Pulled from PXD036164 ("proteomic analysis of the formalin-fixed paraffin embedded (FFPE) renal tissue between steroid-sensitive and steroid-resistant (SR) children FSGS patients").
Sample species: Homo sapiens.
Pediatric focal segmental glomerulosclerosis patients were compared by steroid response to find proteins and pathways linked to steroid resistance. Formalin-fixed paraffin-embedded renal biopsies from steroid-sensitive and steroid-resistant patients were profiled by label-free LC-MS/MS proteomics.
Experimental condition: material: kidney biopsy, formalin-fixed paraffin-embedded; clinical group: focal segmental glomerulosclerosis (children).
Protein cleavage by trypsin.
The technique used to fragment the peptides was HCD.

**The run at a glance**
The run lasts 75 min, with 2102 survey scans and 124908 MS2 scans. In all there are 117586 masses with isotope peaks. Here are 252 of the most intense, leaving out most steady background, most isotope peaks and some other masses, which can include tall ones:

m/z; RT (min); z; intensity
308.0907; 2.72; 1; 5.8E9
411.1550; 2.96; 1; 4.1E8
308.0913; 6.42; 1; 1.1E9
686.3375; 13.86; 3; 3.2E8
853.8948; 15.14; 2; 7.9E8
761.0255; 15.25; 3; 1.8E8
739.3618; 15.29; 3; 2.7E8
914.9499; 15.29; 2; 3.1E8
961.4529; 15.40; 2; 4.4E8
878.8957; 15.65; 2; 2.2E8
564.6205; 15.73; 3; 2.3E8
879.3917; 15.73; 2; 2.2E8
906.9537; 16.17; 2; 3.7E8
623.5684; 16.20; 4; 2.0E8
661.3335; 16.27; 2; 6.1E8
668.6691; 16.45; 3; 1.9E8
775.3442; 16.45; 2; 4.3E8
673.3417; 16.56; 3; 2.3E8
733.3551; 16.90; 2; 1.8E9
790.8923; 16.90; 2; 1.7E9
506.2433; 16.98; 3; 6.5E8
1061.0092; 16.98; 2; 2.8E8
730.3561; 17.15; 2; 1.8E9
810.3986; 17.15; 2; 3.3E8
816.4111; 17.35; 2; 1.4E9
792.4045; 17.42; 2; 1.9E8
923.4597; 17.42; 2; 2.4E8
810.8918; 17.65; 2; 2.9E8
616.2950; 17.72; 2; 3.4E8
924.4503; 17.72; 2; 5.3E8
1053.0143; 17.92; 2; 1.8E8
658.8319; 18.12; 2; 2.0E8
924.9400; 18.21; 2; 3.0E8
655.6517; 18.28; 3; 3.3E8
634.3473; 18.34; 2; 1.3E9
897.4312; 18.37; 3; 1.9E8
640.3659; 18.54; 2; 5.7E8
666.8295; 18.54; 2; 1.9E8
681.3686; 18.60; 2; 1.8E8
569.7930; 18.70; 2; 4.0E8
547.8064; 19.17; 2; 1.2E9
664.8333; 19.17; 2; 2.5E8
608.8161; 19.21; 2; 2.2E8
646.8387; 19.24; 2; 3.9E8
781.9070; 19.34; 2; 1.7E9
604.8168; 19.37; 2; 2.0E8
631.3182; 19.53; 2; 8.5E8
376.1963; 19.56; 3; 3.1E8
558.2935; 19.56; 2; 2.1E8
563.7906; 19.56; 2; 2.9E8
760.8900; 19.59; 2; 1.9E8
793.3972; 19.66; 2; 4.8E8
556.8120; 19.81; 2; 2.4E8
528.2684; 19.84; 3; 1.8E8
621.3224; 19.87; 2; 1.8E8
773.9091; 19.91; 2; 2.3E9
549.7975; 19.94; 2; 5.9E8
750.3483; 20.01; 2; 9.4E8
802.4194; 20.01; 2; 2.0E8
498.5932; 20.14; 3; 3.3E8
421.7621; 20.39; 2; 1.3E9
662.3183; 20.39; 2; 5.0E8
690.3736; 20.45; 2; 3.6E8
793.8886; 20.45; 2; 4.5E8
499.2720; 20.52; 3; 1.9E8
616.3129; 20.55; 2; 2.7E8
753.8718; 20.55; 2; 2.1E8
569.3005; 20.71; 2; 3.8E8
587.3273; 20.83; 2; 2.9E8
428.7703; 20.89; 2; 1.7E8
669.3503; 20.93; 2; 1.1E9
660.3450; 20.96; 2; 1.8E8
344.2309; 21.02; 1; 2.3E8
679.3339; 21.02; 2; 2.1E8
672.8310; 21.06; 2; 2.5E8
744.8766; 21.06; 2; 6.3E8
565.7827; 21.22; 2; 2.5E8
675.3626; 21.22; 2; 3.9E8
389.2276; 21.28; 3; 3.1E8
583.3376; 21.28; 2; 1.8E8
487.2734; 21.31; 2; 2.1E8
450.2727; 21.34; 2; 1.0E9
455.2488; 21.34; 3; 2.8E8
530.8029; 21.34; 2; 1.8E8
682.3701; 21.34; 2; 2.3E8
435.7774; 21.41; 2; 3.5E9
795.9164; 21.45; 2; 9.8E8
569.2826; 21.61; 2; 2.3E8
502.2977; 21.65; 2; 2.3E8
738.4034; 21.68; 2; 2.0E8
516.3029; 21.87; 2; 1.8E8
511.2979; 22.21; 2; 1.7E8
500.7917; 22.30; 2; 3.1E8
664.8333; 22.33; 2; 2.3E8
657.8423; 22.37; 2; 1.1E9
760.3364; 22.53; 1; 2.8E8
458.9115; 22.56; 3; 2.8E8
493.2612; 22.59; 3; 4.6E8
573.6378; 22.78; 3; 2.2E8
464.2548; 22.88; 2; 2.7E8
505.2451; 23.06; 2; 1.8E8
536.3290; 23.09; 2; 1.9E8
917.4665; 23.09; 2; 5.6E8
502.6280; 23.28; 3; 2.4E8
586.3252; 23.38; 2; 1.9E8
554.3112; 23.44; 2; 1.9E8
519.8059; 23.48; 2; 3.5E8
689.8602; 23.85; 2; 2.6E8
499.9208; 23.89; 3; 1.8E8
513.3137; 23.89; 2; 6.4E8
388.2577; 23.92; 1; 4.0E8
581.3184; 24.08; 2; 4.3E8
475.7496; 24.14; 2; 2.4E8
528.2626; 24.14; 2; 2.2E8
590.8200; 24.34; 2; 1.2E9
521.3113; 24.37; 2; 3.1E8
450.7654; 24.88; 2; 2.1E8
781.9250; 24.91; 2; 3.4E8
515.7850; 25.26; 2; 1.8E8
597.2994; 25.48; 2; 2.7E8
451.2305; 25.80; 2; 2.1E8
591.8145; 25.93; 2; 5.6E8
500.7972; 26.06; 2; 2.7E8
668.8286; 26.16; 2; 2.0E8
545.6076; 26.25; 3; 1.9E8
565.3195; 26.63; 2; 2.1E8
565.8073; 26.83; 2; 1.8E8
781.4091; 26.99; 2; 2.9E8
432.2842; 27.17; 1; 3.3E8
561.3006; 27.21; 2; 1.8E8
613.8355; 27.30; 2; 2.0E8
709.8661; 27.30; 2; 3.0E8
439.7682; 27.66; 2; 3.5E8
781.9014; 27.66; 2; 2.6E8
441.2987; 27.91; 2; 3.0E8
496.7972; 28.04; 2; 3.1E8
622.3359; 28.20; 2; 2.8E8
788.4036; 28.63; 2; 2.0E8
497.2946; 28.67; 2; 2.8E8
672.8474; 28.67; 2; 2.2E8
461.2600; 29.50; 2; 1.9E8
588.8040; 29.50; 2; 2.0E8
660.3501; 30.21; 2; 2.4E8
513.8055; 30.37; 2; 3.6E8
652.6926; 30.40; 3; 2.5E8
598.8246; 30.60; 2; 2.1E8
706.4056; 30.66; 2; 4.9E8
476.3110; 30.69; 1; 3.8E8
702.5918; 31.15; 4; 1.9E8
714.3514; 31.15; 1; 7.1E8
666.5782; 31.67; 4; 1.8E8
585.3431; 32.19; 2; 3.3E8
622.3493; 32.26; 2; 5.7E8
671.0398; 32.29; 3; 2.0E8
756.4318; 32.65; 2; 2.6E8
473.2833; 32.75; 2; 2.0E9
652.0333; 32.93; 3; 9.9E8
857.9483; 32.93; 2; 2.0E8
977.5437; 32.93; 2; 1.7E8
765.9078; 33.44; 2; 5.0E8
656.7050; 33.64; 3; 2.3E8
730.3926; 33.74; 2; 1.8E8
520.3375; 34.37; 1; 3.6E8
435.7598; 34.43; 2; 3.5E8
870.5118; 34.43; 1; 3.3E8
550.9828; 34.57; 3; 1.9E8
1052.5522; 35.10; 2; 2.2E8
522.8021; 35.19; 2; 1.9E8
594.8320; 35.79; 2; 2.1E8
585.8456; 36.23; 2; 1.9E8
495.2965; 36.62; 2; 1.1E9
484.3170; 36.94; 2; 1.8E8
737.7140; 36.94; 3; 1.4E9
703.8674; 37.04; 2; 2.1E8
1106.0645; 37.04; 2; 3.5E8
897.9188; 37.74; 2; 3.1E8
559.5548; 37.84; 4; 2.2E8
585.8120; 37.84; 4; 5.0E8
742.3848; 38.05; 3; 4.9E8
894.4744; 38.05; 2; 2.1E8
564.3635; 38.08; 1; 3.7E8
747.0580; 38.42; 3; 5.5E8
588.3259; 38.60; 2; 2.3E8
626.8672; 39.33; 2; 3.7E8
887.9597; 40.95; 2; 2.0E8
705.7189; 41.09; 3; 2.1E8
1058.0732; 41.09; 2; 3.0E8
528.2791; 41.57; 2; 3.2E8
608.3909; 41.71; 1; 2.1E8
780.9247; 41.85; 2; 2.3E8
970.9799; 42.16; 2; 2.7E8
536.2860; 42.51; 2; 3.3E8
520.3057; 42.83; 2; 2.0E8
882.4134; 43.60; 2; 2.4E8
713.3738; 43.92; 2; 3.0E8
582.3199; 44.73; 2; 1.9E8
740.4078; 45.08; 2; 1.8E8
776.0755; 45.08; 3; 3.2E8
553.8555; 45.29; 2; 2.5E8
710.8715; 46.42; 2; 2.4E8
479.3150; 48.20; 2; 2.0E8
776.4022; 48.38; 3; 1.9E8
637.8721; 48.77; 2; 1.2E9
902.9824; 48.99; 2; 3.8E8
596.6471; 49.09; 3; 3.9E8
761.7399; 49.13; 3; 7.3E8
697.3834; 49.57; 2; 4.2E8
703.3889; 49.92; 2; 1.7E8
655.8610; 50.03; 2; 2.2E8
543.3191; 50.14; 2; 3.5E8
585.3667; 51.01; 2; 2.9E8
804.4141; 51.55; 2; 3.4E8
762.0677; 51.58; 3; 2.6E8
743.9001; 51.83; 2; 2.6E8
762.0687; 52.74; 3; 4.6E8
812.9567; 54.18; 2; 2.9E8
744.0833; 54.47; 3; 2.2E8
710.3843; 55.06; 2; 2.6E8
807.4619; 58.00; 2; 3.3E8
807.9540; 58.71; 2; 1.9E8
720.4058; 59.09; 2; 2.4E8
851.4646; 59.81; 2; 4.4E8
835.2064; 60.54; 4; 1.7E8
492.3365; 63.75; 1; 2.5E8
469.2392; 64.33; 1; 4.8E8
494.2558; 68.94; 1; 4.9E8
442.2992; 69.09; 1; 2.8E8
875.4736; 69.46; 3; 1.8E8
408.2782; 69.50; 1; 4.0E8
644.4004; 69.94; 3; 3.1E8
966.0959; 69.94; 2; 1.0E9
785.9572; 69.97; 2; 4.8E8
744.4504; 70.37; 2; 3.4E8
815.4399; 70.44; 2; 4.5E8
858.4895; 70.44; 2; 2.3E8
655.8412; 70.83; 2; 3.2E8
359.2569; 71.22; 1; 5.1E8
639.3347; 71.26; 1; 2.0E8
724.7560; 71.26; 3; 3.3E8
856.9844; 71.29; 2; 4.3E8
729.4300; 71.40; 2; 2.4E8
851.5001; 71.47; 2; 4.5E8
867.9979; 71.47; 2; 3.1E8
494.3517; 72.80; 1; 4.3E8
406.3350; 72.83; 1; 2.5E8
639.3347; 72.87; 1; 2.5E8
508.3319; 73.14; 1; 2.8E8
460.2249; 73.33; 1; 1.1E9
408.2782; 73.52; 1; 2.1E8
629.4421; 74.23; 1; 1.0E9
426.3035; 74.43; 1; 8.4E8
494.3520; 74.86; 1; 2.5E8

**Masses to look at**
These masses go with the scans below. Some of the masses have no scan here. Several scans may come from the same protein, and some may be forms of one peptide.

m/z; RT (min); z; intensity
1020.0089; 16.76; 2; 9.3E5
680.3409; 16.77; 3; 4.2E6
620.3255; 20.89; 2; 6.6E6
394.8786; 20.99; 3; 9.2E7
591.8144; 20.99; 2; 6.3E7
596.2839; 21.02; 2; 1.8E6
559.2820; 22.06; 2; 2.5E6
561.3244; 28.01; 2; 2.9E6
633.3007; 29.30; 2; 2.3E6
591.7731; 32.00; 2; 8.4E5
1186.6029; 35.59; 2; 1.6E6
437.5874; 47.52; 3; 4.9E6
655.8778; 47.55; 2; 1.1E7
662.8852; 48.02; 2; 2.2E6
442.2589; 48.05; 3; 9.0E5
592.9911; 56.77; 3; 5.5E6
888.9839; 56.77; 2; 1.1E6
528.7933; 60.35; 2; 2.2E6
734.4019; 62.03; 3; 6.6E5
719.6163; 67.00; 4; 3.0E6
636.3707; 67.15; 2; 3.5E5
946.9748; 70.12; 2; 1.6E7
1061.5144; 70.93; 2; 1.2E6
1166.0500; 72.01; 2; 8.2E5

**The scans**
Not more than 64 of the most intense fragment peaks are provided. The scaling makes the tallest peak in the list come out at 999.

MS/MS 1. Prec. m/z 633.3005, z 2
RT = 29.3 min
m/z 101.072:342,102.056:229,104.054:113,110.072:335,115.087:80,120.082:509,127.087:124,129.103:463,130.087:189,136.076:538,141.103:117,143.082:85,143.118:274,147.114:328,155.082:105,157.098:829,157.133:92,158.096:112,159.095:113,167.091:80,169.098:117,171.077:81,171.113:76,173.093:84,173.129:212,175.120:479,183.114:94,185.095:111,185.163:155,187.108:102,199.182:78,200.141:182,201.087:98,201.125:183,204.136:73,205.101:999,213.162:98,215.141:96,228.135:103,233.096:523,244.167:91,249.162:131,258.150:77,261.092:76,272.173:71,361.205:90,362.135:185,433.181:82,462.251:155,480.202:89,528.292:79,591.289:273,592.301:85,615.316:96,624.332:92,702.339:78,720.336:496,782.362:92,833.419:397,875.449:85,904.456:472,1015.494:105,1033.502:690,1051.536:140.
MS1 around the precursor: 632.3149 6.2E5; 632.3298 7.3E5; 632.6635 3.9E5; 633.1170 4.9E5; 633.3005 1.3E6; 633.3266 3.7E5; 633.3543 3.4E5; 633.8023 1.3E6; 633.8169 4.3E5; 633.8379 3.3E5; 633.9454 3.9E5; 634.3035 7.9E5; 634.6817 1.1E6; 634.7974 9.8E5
Peptide: TMEALEETWR
Posterior probability: 0.99
Identified fragments: imm. E = 102.056, imm. M = 104.054, y1-NH3 = 158.096, imm. W = 159.095, y1 = 175.120, a2 = 205.101, b2 = 233.096, y2 = 361.205, b3 = 362.135, b4 = 433.181, y3 = 462.251, y4 = 591.289, y5 = 720.336, y6 = 833.419, y7 = 904.456, y8-H2O = 1015.494, y8 = 1033.502

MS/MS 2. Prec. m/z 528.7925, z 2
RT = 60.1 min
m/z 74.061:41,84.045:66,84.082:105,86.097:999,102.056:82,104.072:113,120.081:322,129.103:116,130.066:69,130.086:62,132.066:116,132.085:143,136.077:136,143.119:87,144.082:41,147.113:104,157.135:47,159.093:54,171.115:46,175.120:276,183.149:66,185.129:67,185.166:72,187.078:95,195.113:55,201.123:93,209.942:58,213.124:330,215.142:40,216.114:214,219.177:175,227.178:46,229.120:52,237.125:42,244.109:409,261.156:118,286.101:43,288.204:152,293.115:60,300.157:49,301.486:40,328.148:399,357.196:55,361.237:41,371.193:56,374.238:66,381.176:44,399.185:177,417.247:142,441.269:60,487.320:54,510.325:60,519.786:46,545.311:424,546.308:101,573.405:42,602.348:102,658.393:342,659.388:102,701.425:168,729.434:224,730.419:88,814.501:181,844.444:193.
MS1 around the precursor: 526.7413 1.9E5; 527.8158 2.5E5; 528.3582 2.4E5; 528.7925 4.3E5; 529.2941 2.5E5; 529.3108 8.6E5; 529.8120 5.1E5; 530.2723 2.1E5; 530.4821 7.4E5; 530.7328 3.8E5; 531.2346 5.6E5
Peptide: (+27.99)-LADALQELR
Posterior probability: 0.90
Identified fragments: imm. E-H2O = 84.045, imm. L/I = 86.097, imm. E = 102.056, y1 = 175.120, a2 = 185.129, b2-H2O = 195.113, b2 = 213.124, y2 = 288.204, a3 = 300.157, b3 = 328.148, a4 = 371.193, b4-H2O = 381.176, b4 = 399.185, y3 = 417.247, prec-H2O++ = 519.786, y4 = 545.311, y5 = 658.393, y6 = 729.434, y7 = 844.444

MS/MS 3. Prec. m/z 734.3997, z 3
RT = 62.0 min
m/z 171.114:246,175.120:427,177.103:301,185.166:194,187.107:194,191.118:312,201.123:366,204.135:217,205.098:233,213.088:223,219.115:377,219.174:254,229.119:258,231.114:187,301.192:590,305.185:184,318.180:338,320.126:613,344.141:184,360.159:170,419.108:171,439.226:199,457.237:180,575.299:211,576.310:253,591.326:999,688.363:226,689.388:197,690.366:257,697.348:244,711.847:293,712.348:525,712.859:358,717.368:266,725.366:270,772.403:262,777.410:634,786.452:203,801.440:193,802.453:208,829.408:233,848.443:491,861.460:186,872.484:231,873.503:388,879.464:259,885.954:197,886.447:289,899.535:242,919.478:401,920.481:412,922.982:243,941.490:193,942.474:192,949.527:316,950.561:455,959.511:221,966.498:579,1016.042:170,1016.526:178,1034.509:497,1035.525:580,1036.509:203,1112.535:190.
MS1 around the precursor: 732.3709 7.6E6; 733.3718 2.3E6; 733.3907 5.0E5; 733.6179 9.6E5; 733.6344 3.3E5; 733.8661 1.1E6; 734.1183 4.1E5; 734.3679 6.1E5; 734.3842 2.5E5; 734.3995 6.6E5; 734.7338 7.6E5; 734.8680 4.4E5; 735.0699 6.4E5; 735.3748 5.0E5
Peptide: GLVSSDE(+14.02)LAK(+14.02)DVTGAEALLER
Posterior probability: 0.20
Lower-ranked matches: GLVSSD(+14.02)ELAK(+14.02)DVTGAEALLER (confidence 0.15); GLVSSDELAK(+14.02)DVTGAEALLE(+14.02)R (confidence 0.10); GLVSSDE(+14.02)LAKDVTGAEALLE(+14.02)R (confidence 0.10); something unlisted (confidence 0.45)
These differ only in where the modification sits.
Identified fragments under the best match: b2 = 171.114, y1 = 175.120, y5++ = 301.192, y7 = 801.440, y16++ = 879.464, b9 = 886.447, y17++ = 922.982, y9-H2O = 941.490, y9-NH3 = 942.474, b19++ = 949.527, y9 = 959.511, y18++ = 966.498, y19++ = 1016.042

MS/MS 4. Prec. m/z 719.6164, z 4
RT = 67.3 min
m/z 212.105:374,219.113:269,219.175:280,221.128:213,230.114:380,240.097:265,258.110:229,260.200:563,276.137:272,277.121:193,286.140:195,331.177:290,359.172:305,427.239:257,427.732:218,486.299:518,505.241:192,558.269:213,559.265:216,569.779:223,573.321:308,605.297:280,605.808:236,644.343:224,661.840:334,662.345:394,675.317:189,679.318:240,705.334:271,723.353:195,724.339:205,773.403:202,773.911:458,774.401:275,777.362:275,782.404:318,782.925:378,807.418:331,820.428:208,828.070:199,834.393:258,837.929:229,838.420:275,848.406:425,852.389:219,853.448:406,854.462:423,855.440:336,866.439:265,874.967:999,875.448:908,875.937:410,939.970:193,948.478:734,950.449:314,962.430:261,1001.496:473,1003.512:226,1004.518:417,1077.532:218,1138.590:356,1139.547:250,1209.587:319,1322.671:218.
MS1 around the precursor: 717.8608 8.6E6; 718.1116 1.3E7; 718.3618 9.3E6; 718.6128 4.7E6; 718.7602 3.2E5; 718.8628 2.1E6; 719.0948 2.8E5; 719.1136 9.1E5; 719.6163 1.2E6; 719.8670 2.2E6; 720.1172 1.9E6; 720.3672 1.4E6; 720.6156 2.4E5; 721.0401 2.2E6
Peptide: AGTFQAFEQFGQQLLAHGHYASPEIK
Posterior probability: 0.99
Identified fragments: b3-H2O = 212.105, int(AF) = 219.113, b3 = 230.114, y2 = 260.200, b4-H2O = 359.172, y4 = 486.299, b5 = 505.241, b6-H2O = 558.269, y10++ = 569.779, y5 = 573.321, y11++ = 605.297, y12++ = 661.840, y12++ isotope = 662.345, b7-H2O = 705.334, b7 = 723.353, y14-H2O++ = 773.403, y14-NH3++ = 773.911, y14++ = 782.404, y7 = 807.418, b8-H2O = 834.393, y15-NH3++ = 837.929, b8 = 852.389, y16-NH3++ = 866.439, y16++ = 874.967, y17-NH3++ = 939.970, y17++ = 948.478, b9-H2O = 962.430, y9 = 1001.496, y18-H2O++ = 1003.512, y11 = 1209.587, y12 = 1322.671

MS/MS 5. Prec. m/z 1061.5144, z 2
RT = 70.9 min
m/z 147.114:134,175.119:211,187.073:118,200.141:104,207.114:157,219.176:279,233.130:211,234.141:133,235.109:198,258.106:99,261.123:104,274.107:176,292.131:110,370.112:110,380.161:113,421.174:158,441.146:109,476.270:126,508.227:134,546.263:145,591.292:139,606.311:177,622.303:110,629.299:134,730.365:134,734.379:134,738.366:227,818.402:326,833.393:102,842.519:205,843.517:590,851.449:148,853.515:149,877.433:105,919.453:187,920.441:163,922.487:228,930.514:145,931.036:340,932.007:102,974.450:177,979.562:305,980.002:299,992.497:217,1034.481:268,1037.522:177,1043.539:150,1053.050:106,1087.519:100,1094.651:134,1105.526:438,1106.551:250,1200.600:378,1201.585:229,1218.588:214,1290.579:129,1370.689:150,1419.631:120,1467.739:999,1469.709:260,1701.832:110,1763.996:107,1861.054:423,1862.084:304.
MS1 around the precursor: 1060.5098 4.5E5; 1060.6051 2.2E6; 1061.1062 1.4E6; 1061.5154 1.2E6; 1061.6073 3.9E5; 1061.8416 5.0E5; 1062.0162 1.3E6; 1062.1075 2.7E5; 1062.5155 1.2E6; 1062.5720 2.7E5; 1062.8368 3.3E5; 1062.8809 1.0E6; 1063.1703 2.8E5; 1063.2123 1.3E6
Peptide: YAGESFPGIYDALFDIESK
Posterior probability: 0.99
Identified fragments: y1 = 147.114, a2 = 207.114, y2 = 234.141, b2 = 235.109, int(GES) = 274.107, b3 = 292.131, b4 = 421.174, y4 = 476.270, y5 = 591.292, y13++ = 734.379, y6 = 738.366, y7 = 851.449, y8 = 922.487, y9 = 1037.522, y10 = 1200.600, y12 = 1370.689, y13 = 1467.739, y15 = 1701.832

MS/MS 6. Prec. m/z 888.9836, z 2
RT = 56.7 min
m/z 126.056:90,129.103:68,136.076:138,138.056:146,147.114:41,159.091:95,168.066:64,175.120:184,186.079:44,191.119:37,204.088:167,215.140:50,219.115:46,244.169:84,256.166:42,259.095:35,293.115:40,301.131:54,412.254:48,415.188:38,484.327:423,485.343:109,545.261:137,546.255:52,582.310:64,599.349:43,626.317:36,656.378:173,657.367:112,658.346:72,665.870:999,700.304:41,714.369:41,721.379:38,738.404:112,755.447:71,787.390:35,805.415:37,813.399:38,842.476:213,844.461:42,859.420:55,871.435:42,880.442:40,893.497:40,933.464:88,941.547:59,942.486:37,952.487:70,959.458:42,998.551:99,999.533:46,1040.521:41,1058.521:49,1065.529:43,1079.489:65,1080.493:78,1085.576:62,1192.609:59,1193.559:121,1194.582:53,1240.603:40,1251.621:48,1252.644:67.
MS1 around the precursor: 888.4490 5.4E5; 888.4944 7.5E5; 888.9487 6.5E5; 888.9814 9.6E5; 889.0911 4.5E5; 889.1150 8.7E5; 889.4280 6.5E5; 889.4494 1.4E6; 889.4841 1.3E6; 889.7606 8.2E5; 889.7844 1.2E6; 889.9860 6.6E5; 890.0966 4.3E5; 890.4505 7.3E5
Peptide: AFIDPLGLPDRPFYR
Posterior probability: 0.99
Identified fragments: imm. Y = 136.076, y1 = 175.120, a2 = 191.119, b2 = 219.115, y4 = 582.310, b6 = 657.367, y11++ = 665.870, b7 = 714.369, y5-NH3 = 721.379, y5 = 738.404, y14-H2O++ = 844.461, y7-NH3 = 933.464
Probably co-isolated: LEGDMATIQVYEETSGVSVGDPVLR, charge 3, m/z 889.11; its peaks: b4 = 415.188, y4 = 484.327, y6 = 656.378, y7 = 755.447, y8 = 842.476, y9 = 941.547, b9 = 959.458, b10 = 1058.521

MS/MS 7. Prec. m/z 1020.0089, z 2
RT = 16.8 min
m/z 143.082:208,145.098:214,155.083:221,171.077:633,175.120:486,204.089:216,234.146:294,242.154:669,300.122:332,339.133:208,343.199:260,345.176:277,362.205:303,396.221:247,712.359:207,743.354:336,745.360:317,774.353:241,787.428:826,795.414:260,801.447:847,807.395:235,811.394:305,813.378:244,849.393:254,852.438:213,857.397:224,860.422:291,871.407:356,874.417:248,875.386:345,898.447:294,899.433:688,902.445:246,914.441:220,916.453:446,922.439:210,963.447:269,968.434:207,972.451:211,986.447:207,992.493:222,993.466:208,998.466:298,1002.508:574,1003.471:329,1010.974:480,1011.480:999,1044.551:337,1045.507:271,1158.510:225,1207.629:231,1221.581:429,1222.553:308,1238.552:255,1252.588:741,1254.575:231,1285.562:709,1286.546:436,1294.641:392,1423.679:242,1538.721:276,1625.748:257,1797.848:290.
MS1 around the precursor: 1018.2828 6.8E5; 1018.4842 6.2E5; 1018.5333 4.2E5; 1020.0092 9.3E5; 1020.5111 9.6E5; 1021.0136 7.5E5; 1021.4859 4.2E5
Peptide: LQTASDESYK(+14.02)DPTNIQSK
Posterior probability: 0.60
Lower-ranked matches: something unlisted (confidence 0.40)
Identified fragments: y2 = 234.146, b2 = 242.154, b3 = 343.199, y3-NH3 = 345.176, y3 = 362.205, b4-H2O = 396.221, y12++ = 712.359, b14-NH3++ = 774.353, y7 = 787.428, y14++ = 813.378, y16++ = 899.433, y8 = 902.445, y17++ = 963.447, prec-NH3++ = 1011.480, y9 = 1044.551, y10 = 1207.629, b11 = 1252.588, y11 = 1294.641, y12 = 1423.679, y13 = 1538.721, y14 = 1625.748, y16 = 1797.848

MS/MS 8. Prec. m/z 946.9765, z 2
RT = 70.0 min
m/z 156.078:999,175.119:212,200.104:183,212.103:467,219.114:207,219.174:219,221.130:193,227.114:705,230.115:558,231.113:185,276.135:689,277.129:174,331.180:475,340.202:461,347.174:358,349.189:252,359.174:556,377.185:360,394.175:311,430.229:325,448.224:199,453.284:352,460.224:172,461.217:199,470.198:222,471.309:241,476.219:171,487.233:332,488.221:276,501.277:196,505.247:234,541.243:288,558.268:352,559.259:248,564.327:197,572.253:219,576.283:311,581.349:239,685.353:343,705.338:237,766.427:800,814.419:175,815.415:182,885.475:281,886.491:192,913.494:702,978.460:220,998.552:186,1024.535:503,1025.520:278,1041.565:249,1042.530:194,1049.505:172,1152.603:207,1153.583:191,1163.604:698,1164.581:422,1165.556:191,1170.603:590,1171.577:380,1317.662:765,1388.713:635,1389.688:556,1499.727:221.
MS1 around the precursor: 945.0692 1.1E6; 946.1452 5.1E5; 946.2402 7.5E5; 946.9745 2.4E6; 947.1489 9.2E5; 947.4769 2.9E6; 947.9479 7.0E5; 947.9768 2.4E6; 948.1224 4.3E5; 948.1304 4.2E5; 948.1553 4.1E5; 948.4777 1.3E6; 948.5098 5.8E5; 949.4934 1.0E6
Peptide: AGTFQAFEQFGQQLLAH
Posterior probability: 0.99
Identified fragments: y1 = 156.078, int(QA) = 200.104, b3-H2O = 212.103, int(AF) = 219.114, y2 = 227.114, b3 = 230.115, int(FQ) = 276.135, y3 = 340.202, int(FQA) = 347.174, a4 = 349.189, b4-H2O = 359.174, b4 = 377.185, int(TFQA) = 448.224, y4 = 453.284, int(QFGQ) = 461.217, int(QAFE) = 476.219, b5-H2O = 487.233, b5-NH3 = 488.221, b5 = 505.247, b6-H2O = 558.268, b6-NH3 = 559.259, y5-NH3 = 564.327, b6 = 576.283, y5 = 581.349, b7-H2O = 705.338, y7 = 766.427, y8 = 913.494, y9-NH3 = 1024.535, y9 = 1041.565, y10-H2O = 1152.603, y10-NH3 = 1153.583, y10 = 1170.603, y11 = 1317.662, y12 = 1388.713, y13-NH3 = 1499.727

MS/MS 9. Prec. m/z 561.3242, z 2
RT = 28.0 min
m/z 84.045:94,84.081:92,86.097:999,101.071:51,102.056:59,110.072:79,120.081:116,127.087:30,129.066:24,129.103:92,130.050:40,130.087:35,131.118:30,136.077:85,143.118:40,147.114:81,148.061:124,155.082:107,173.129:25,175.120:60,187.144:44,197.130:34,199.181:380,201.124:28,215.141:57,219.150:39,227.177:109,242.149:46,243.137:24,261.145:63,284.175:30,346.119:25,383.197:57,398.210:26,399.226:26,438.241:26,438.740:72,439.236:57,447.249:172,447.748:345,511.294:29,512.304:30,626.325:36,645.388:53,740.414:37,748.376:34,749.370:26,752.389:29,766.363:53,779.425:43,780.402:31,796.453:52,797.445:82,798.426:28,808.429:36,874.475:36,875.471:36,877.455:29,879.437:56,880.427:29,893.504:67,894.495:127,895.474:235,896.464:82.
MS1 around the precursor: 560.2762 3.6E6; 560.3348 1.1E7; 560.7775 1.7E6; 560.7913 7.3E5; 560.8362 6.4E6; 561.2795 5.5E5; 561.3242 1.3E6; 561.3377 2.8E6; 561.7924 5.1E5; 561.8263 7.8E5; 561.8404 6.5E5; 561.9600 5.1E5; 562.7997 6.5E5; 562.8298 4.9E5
Peptide: LISYAQLTGR
Posterior probability: 0.90
Identified fragments: imm. Q-NH3 = 84.045, imm. L/I = 86.097, imm. Q = 101.071, imm. Y = 136.077, y1 = 175.120, a2 = 199.181, b2 = 227.177, y8-H2O++ = 439.236, y7 = 808.429, y8-H2O = 877.455, y8 = 895.474

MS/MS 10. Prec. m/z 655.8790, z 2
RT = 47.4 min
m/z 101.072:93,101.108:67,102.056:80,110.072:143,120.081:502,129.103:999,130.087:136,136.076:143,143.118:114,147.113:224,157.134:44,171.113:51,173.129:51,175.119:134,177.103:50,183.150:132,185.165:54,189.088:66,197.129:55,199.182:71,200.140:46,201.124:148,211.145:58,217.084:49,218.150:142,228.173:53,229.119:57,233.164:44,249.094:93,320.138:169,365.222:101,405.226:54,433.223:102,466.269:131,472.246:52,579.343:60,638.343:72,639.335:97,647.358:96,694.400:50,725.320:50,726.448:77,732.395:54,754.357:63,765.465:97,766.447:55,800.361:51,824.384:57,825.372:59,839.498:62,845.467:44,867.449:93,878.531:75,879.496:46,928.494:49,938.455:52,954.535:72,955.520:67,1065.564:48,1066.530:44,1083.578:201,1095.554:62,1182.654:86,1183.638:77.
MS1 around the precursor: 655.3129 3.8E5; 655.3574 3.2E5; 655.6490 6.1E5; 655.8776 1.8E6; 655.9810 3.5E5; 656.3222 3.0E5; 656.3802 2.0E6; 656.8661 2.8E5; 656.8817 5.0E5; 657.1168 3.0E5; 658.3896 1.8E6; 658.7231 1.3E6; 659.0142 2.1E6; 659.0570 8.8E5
Peptide: KVEDLFLTFAK
Posterior probability: 0.99
Identified fragments: a1 = 101.108, imm. E = 102.056, imm. F = 120.081, y1-H2O = 129.103, y1-NH3 = 130.087, y1 = 147.113, y2-H2O = 200.140, y2-NH3 = 201.124, b2-NH3 = 211.145, y2 = 218.150, b2 = 228.173, y3 = 365.222, y4 = 466.269, b4 = 472.246, y5 = 579.343, prec-NH3++ = 647.358, b6 = 732.395, y7 = 839.498, b7 = 845.467, y8 = 954.535, y9-H2O = 1065.564, y9-NH3 = 1066.530, y9 = 1083.578, y10 = 1182.654

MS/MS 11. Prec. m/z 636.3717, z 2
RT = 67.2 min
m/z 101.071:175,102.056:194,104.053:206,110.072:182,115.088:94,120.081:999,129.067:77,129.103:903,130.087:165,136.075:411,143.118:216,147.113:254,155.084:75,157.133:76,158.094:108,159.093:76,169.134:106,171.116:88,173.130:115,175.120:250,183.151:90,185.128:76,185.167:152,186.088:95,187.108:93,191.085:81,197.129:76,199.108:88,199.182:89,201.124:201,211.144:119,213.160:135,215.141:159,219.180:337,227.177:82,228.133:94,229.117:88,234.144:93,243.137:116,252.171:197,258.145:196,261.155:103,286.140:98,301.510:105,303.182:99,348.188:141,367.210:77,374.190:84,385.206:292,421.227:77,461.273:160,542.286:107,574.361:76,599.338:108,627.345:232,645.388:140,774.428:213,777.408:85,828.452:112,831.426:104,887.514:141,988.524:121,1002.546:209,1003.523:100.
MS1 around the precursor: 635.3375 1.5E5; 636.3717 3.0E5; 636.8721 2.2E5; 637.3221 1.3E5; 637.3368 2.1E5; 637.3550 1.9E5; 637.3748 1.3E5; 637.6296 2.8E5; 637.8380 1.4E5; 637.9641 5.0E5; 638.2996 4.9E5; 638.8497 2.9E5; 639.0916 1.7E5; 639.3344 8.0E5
Peptide: (+27.99)-LKDLEALLNSK
Posterior probability: 0.75
Lower-ranked matches: LK(+27.99)DLEALLNSK (confidence 0.15)
These differ only in where the modification sits.
Identified fragments under the best match: imm. E = 102.056, y1-H2O = 129.103, y1-NH3 = 130.087, y1 = 147.113, y2 = 234.144, b2-H2O = 252.171, y3 = 348.188, b3 = 385.206, y4 = 461.273, y5 = 574.361, a5 = 599.338, b5 = 627.345, y6 = 645.388, y7 = 774.428, y8 = 887.514, y9 = 1002.546

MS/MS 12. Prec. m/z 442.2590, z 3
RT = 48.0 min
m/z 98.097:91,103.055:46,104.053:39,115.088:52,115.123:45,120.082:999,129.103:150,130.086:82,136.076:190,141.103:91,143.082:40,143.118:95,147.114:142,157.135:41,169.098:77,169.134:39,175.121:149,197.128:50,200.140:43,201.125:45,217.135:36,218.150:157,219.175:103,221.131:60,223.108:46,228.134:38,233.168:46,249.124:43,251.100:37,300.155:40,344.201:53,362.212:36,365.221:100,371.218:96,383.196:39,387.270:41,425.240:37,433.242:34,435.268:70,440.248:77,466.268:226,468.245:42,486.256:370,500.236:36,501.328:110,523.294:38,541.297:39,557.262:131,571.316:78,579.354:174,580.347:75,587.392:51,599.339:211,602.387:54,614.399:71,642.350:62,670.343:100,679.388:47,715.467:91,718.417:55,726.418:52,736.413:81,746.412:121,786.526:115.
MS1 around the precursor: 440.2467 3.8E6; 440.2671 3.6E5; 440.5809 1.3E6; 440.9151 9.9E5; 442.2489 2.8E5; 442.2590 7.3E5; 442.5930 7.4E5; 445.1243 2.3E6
Compared with scan 10, this peptide measures about 14.01 Da heavier. The peaks in common include scan 10's y1, y2, y3, y4 and y5. Moved by the same mass: scan 10's b4 to 486.256, b6 to 746.412.
Peptide: K(+14.02)VEDLFLTFAK
Posterior probability: 0.70
Lower-ranked matches: KVE(+14.02)DLFLTFAK (confidence 0.10); KVED(+14.02)LFLTFAK (confidence 0.10)
These differ only in where the modification sits.
Identified fragments under the best match: a1 = 115.123, imm. F = 120.082, y1-H2O = 129.103, y1-NH3 = 130.086, y1 = 147.114, y2-H2O = 200.140, y2-NH3 = 201.125, y2 = 218.150, int(TF-CO) = 221.131, int(TF) = 249.124, y3 = 365.221, y4 = 466.268, b4-H2O = 468.245, b4 = 486.256, y5 = 579.354, b5 = 599.339, a6 = 718.417, y6 = 726.418, b6 = 746.412

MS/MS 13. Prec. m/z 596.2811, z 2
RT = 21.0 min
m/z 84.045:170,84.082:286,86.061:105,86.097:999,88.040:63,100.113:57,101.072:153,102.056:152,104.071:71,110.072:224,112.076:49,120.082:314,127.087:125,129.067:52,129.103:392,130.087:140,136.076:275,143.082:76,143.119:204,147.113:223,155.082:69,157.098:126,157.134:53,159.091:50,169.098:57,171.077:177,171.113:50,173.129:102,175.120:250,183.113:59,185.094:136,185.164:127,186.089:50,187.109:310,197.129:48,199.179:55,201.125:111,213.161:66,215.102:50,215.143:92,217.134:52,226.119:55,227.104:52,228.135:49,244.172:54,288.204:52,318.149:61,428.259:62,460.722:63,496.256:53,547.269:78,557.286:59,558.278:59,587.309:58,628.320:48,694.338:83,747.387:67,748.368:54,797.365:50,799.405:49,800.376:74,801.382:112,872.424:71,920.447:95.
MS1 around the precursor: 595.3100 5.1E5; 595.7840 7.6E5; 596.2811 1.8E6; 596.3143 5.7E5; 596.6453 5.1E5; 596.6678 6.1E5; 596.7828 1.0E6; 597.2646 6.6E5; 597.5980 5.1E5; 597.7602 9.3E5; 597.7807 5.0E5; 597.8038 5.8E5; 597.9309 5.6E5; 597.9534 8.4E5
Peptide: SPSPEFSGMPR
Posterior probability: 0.90
Identified fragments: imm. E-H2O = 84.045, imm. E = 102.056, imm. F = 120.082, a2 = 157.098, y1 = 175.120, b2 = 185.094, y8++ = 460.722, y5 = 547.269, y6 = 694.338

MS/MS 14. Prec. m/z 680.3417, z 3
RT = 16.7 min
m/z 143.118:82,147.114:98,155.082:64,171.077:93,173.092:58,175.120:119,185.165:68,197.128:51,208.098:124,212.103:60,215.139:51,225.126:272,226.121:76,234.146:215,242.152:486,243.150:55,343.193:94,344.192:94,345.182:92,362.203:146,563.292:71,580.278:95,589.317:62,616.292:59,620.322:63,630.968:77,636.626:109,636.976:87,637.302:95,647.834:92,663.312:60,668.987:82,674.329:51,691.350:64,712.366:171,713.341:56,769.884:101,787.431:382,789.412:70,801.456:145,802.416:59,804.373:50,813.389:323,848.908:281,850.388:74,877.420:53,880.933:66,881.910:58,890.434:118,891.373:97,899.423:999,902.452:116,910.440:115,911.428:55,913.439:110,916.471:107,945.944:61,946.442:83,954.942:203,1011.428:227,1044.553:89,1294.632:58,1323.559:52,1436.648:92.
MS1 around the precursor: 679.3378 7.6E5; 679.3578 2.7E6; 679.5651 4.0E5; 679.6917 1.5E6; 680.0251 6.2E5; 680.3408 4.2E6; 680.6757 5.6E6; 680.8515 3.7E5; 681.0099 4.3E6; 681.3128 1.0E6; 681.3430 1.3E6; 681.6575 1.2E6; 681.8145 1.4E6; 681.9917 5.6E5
Peptide: LQTASDESYK(+14.02)DPTNIQSK
Posterior probability: 0.60
Lower-ranked matches: LQTASDESYKD(+14.02)PTNIQSK (confidence 0.30); something unlisted (confidence 0.10)
These differ only in where the modification sits.
Identified fragments under the best match: y1 = 147.114, y3-NH3++ = 173.092, b2-NH3 = 225.126, y2 = 234.146, b2 = 242.152, b3 = 343.193, y3-H2O = 344.192, y3-NH3 = 345.182, y3 = 362.203, b6 = 616.292, y11++ = 647.834, prec-H2O+++ = 674.329, y12++ = 712.366, y13++ = 769.884, y7 = 787.431, y14-H2O++ = 804.373, y14++ = 813.389, y15++ = 848.908, y16-H2O++ = 890.434, y16++ = 899.423, y8 = 902.452, y17-NH3++ = 954.942, y9 = 1044.553

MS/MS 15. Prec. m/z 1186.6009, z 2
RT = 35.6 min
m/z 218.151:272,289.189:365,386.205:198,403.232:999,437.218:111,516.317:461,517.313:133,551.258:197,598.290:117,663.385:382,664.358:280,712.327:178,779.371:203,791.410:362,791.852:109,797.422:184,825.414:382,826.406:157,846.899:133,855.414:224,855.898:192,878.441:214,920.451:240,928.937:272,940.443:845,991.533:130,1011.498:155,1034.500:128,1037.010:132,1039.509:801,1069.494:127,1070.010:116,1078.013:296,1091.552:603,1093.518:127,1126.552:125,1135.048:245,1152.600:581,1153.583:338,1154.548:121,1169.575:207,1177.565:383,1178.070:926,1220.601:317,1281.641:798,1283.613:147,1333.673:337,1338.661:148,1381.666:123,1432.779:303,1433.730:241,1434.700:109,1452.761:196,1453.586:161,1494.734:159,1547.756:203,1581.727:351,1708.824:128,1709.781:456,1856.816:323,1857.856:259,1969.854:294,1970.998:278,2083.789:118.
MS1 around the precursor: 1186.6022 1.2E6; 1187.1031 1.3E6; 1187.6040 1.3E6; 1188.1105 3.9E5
Peptide: NGEEIHVVLD(+57.02)TPPDPALDEVR
Posterior probability: 0.25
Lower-ranked matches: NGEEIHVVLDTPPDPALD(+57.02)EVR (confidence 0.05); NGEEIHVVLDTPPD(+57.02)PALDEVR (confidence 0.05); something unlisted (confidence 0.65)
These differ only in where the modification sits.
Identified fragments under the best match: y3-NH3 = 386.205, y3 = 403.232, b7 = 779.371, y14++ = 797.422, b8 = 878.441, b9 = 991.533, y9 = 1011.498, y10-NH3 = 1091.552, prec-H2O++ = 1177.565, prec-NH3++ = 1178.070, y12 = 1381.666, y13 = 1494.734

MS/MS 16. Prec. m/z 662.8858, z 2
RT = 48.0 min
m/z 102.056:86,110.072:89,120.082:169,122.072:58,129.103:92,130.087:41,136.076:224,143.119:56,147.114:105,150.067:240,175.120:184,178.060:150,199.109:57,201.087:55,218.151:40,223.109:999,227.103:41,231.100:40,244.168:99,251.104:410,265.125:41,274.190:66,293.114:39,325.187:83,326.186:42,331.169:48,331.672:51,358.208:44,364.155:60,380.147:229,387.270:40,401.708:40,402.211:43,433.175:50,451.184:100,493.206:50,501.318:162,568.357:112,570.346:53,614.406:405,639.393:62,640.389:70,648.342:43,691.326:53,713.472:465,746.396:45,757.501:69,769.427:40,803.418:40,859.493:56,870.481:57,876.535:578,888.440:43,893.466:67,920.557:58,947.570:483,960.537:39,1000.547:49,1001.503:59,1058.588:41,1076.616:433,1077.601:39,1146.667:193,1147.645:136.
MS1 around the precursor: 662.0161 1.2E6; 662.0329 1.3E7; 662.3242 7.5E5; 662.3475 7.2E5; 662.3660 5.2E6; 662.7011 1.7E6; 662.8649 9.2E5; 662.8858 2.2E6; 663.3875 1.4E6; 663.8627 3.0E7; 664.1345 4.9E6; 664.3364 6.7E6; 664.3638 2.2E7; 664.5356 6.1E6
Peptide: K(+14.02)VEDLFLTFAK
Posterior probability: 0.35
Lower-ranked matches: something unlisted (confidence 0.65)
Identified fragments: imm. E = 102.056, imm. F = 120.082, y1-H2O = 129.103, y1-NH3 = 130.087, y1 = 147.114, y2 = 218.151, b6 = 746.396, b7 = 859.493, b8 = 960.537

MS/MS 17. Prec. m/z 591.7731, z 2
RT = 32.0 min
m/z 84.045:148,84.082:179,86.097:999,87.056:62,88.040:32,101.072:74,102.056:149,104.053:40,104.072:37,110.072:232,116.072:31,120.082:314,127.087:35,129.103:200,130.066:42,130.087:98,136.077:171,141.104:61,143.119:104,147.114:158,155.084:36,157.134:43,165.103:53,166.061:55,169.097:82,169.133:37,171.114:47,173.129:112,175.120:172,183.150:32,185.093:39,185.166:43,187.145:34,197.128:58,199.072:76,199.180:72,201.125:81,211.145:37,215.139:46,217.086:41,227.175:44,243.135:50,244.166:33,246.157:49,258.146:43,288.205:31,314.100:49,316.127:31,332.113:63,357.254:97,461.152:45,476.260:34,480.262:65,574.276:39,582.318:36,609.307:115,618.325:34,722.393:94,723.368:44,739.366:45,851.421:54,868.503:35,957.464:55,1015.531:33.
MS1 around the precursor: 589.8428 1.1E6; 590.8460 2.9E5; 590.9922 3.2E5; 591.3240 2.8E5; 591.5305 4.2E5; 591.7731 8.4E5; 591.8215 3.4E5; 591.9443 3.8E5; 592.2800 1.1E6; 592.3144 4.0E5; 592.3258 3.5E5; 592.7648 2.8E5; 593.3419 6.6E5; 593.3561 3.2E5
Peptide: (+27.99)-SSEEIESAFR
Posterior probability: 0.70
Lower-ranked matches: something unlisted (confidence 0.30)
Identified fragments: imm. E-H2O = 84.045, imm. L/I = 86.097, a1 = 88.040, imm. E = 102.056, imm. F = 120.082, y1 = 175.120, b3-H2O = 314.100, b3 = 332.113, b4 = 461.152, y4 = 480.262, y5 = 609.307, y6 = 722.393, y7 = 851.421

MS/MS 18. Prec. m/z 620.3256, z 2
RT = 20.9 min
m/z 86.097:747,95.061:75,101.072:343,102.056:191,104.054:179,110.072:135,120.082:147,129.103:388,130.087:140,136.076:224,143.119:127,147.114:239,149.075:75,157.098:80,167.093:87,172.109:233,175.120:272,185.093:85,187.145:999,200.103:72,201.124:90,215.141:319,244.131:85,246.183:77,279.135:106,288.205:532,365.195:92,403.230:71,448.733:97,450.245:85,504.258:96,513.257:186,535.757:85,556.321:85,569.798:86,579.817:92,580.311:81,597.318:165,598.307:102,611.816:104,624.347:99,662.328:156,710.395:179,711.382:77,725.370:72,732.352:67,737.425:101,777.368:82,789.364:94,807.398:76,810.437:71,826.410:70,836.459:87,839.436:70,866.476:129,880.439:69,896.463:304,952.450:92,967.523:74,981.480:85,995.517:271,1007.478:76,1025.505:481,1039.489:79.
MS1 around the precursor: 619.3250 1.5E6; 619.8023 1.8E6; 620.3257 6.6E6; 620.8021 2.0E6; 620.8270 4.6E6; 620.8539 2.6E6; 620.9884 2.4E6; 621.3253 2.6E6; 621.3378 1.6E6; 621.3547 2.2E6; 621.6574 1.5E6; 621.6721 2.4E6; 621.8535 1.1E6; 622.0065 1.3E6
Peptide: TLEGELH(+57.02)DLR
Posterior probability: 0.75
Lower-ranked matches: something unlisted (confidence 0.25)
Identified fragments: imm. L/I = 86.097, imm. E = 102.056, imm. H = 110.072, y1 = 175.120, a2 = 187.145, b2 = 215.141, y2 = 288.205, y3 = 403.230, y7++ = 448.733, y8-H2O++ = 504.258, y8++ = 513.257, y9++ = 569.798, y4 = 597.318, prec-NH3++ = 611.816, y5 = 710.395, y6 = 839.436, y7 = 896.463, b8 = 952.450, y8-H2O = 1007.478, y8 = 1025.505

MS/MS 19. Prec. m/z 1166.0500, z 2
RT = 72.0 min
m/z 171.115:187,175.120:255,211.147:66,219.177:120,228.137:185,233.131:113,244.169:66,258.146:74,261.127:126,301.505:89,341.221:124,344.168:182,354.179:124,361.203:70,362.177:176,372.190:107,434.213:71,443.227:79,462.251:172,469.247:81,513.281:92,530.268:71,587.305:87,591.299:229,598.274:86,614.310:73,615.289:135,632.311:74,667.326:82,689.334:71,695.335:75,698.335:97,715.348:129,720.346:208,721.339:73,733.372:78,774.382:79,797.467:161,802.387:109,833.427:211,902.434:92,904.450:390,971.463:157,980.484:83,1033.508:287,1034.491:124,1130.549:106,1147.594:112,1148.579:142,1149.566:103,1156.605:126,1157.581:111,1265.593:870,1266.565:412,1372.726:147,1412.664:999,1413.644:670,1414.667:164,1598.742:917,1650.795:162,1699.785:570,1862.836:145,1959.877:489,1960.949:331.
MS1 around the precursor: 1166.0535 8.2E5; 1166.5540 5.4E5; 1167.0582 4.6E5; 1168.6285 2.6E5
Against scan 1, the neutral mass is about 1065.50 Da heavier. The peaks in common include that scan's y1, y2, y3, y4, y5, y6, y7 and y8.
Peptide: VASNPYTWFTMEALEETWR
Posterior probability: 0.99
Identified fragments: b2 = 171.115, y1 = 175.120, int(PY-CO) = 233.131, b3 = 258.146, int(PY) = 261.127, y2-NH3 = 344.168, b4-H2O = 354.179, y2 = 361.203, int(PYT) = 362.177, b4 = 372.190, y3 = 462.251, b5 = 469.247, y4 = 591.299, int(YTWF) = 598.274, b6-H2O = 614.310, b6-NH3 = 615.289, b6 = 632.311, y11-NH3++ = 698.335, b7-H2O = 715.348, y5 = 720.346, b7 = 733.372, y6 = 833.427, y7 = 904.450, y15-H2O++ = 971.463, y8 = 1033.508, b10-H2O = 1149.566, y10 = 1265.593, y11 = 1412.664, y12 = 1598.742, y13 = 1699.785, y14 = 1862.836, y15 = 1959.877

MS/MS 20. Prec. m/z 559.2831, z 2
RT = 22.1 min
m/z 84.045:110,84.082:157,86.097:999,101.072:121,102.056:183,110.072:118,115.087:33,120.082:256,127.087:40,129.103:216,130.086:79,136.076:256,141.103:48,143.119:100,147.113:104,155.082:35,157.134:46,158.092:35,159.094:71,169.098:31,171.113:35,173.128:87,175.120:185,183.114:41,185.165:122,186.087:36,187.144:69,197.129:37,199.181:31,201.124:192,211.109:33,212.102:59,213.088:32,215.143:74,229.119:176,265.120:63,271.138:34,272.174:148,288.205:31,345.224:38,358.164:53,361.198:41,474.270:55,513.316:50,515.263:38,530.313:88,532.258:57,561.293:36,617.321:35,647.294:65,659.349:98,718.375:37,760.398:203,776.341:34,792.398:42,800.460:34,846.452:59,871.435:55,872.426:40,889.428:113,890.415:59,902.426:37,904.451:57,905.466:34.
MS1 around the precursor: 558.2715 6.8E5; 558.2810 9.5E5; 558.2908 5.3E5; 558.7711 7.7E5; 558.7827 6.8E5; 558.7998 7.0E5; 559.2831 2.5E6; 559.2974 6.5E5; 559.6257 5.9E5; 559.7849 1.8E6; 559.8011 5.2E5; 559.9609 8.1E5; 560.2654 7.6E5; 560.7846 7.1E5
Peptide: (+27.99)-SLETENAGLR
Posterior probability: 0.80
Lower-ranked matches: S(+27.99)LETENAGLR (confidence 0.05); something unlisted (confidence 0.15)
These differ only in where the modification sits.
Identified fragments under the best match: imm. E-H2O = 84.045, imm. L/I = 86.097, imm. E = 102.056, y1-NH3 = 158.092, y1 = 175.120, a2 = 201.124, b2-H2O = 211.109, b2 = 229.119, y2 = 288.205, y3 = 345.224, b3 = 358.164, y5 = 530.313, y6 = 659.349, y7 = 760.398, y8-H2O = 871.435, y8-NH3 = 872.426, y8 = 889.428

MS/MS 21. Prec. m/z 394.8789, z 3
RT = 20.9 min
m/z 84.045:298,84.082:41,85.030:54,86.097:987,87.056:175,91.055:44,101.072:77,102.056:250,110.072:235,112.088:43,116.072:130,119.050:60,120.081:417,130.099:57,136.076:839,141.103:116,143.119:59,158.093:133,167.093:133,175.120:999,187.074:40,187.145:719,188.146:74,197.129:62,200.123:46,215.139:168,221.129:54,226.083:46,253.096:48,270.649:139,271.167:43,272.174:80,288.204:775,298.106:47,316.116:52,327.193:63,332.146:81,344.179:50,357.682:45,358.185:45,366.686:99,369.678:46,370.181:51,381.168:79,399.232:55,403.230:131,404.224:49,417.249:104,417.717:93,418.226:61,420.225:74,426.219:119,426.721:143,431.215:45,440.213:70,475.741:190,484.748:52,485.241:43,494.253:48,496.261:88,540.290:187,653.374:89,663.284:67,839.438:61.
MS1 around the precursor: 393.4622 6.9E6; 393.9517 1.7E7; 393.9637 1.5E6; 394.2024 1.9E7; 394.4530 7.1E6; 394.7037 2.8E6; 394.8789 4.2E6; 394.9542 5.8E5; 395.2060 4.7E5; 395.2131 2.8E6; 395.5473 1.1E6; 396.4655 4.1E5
Peptide: TLEGELHDLR
Posterior probability: 0.99
Identified fragments: imm. E-H2O = 84.045, imm. L/I = 86.097, imm. E = 102.056, imm. H = 110.072, imm. R-NH3 = 112.088, y1-NH3 = 158.093, y1 = 175.120, a2 = 187.145, b2-H2O = 197.129, b2 = 215.139, int(HD) = 253.096, y4++ = 270.649, y2 = 288.204, int(EGE-H2O) = 298.106, int(EGE) = 316.116, y5++ = 327.193, b3 = 344.179, y3 = 403.230, y7++ = 420.225, y8-H2O++ = 475.741, y8++ = 484.748, y4 = 540.290, y5 = 653.374, y7 = 839.438

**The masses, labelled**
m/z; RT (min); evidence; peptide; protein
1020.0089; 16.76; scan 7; LQTASDESYK(+14.02)DPTNIQSK (uncertain); SPTAN1, if the peptide is right
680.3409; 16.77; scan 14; LQTASDESYK(+14.02)DPTNIQSK (site uncertain); SPTAN1
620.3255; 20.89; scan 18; TLEGELH(+57.02)DLR (uncertain); LMNA, if the peptide is right
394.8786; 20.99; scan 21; TLEGELHDLR; LMNA
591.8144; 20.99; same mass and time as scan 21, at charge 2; TLEGELHDLR; LMNA
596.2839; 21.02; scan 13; SPSPEFSGMPR; FOLH1 (or a close relative)
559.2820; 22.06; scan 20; (+27.99)-SLETENAGLR (site uncertain); LMNA
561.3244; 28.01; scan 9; LISYAQLTGR; VWA5A
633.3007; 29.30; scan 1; TMEALEETWR; SPTAN1
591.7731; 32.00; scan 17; (+27.99)-SSEEIESAFR (uncertain); SPTAN1, if the peptide is right
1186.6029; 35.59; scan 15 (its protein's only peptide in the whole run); NGEEIHVVLD(+57.02)TPPDPALDEVR (only a guess); PIK3CG, if the peptide is right (rests on one peptide)
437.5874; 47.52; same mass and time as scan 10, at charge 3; KVEDLFLTFAK; SPTAN1
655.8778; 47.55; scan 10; KVEDLFLTFAK; SPTAN1
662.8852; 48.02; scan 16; K(+14.02)VEDLFLTFAK (only a guess); SPTAN1, if the peptide is right
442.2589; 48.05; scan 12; K(+14.02)VEDLFLTFAK (site uncertain); SPTAN1
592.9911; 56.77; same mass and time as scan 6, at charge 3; AFIDPLGLPDRPFYR; FOLH1 (or a close relative)
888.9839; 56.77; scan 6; AFIDPLGLPDRPFYR; FOLH1 (or a close relative)
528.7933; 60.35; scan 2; (+27.99)-LADALQELR; LMNA
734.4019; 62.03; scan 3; GLVSSDE(+14.02)LAK(+14.02)DVTGAEALLER (only a guess); SPTAN1, if the peptide is right
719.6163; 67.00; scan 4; AGTFQAFEQFGQQLLAHGHYASPEIK; SPTAN1
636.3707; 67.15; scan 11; (+27.99)-LKDLEALLNSK (site uncertain); LMNA
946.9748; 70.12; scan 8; AGTFQAFEQFGQQLLAH; SPTAN1
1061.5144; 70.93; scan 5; YAGESFPGIYDALFDIESK; FOLH1 (or a close relative)
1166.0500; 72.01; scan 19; VASNPYTWFTMEALEETWR; SPTAN1

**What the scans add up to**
- Scans 1, 4, 8, 10, 12, 14 and 19: 6 peptides of Spectrin alpha chain, non-erythrocytic 1 (SPTAN1, Q13813). These scans cover residues 1392-1417, 1571-1588, 2088-2098 and 2162-2180 of its 2472 residues. Scans 3, 7, 16 and 17 may belong here too.
- Scans 2, 11, 20 and 21: 4 peptides of Prelamin-A/C (LMNA, P02545). These scans cover residues 51-60, 134-144, 157-166 and 241-249 of its 664 residues. Scan 18 may belong here too.
- Scans 5, 6 and 13: 3 peptides of Glutamate carboxypeptidase 2 (FOLH1, Q04609). These scans cover residues 501-511, 674-688 and 700-718 of its 750 residues. Each could also come from a close relative.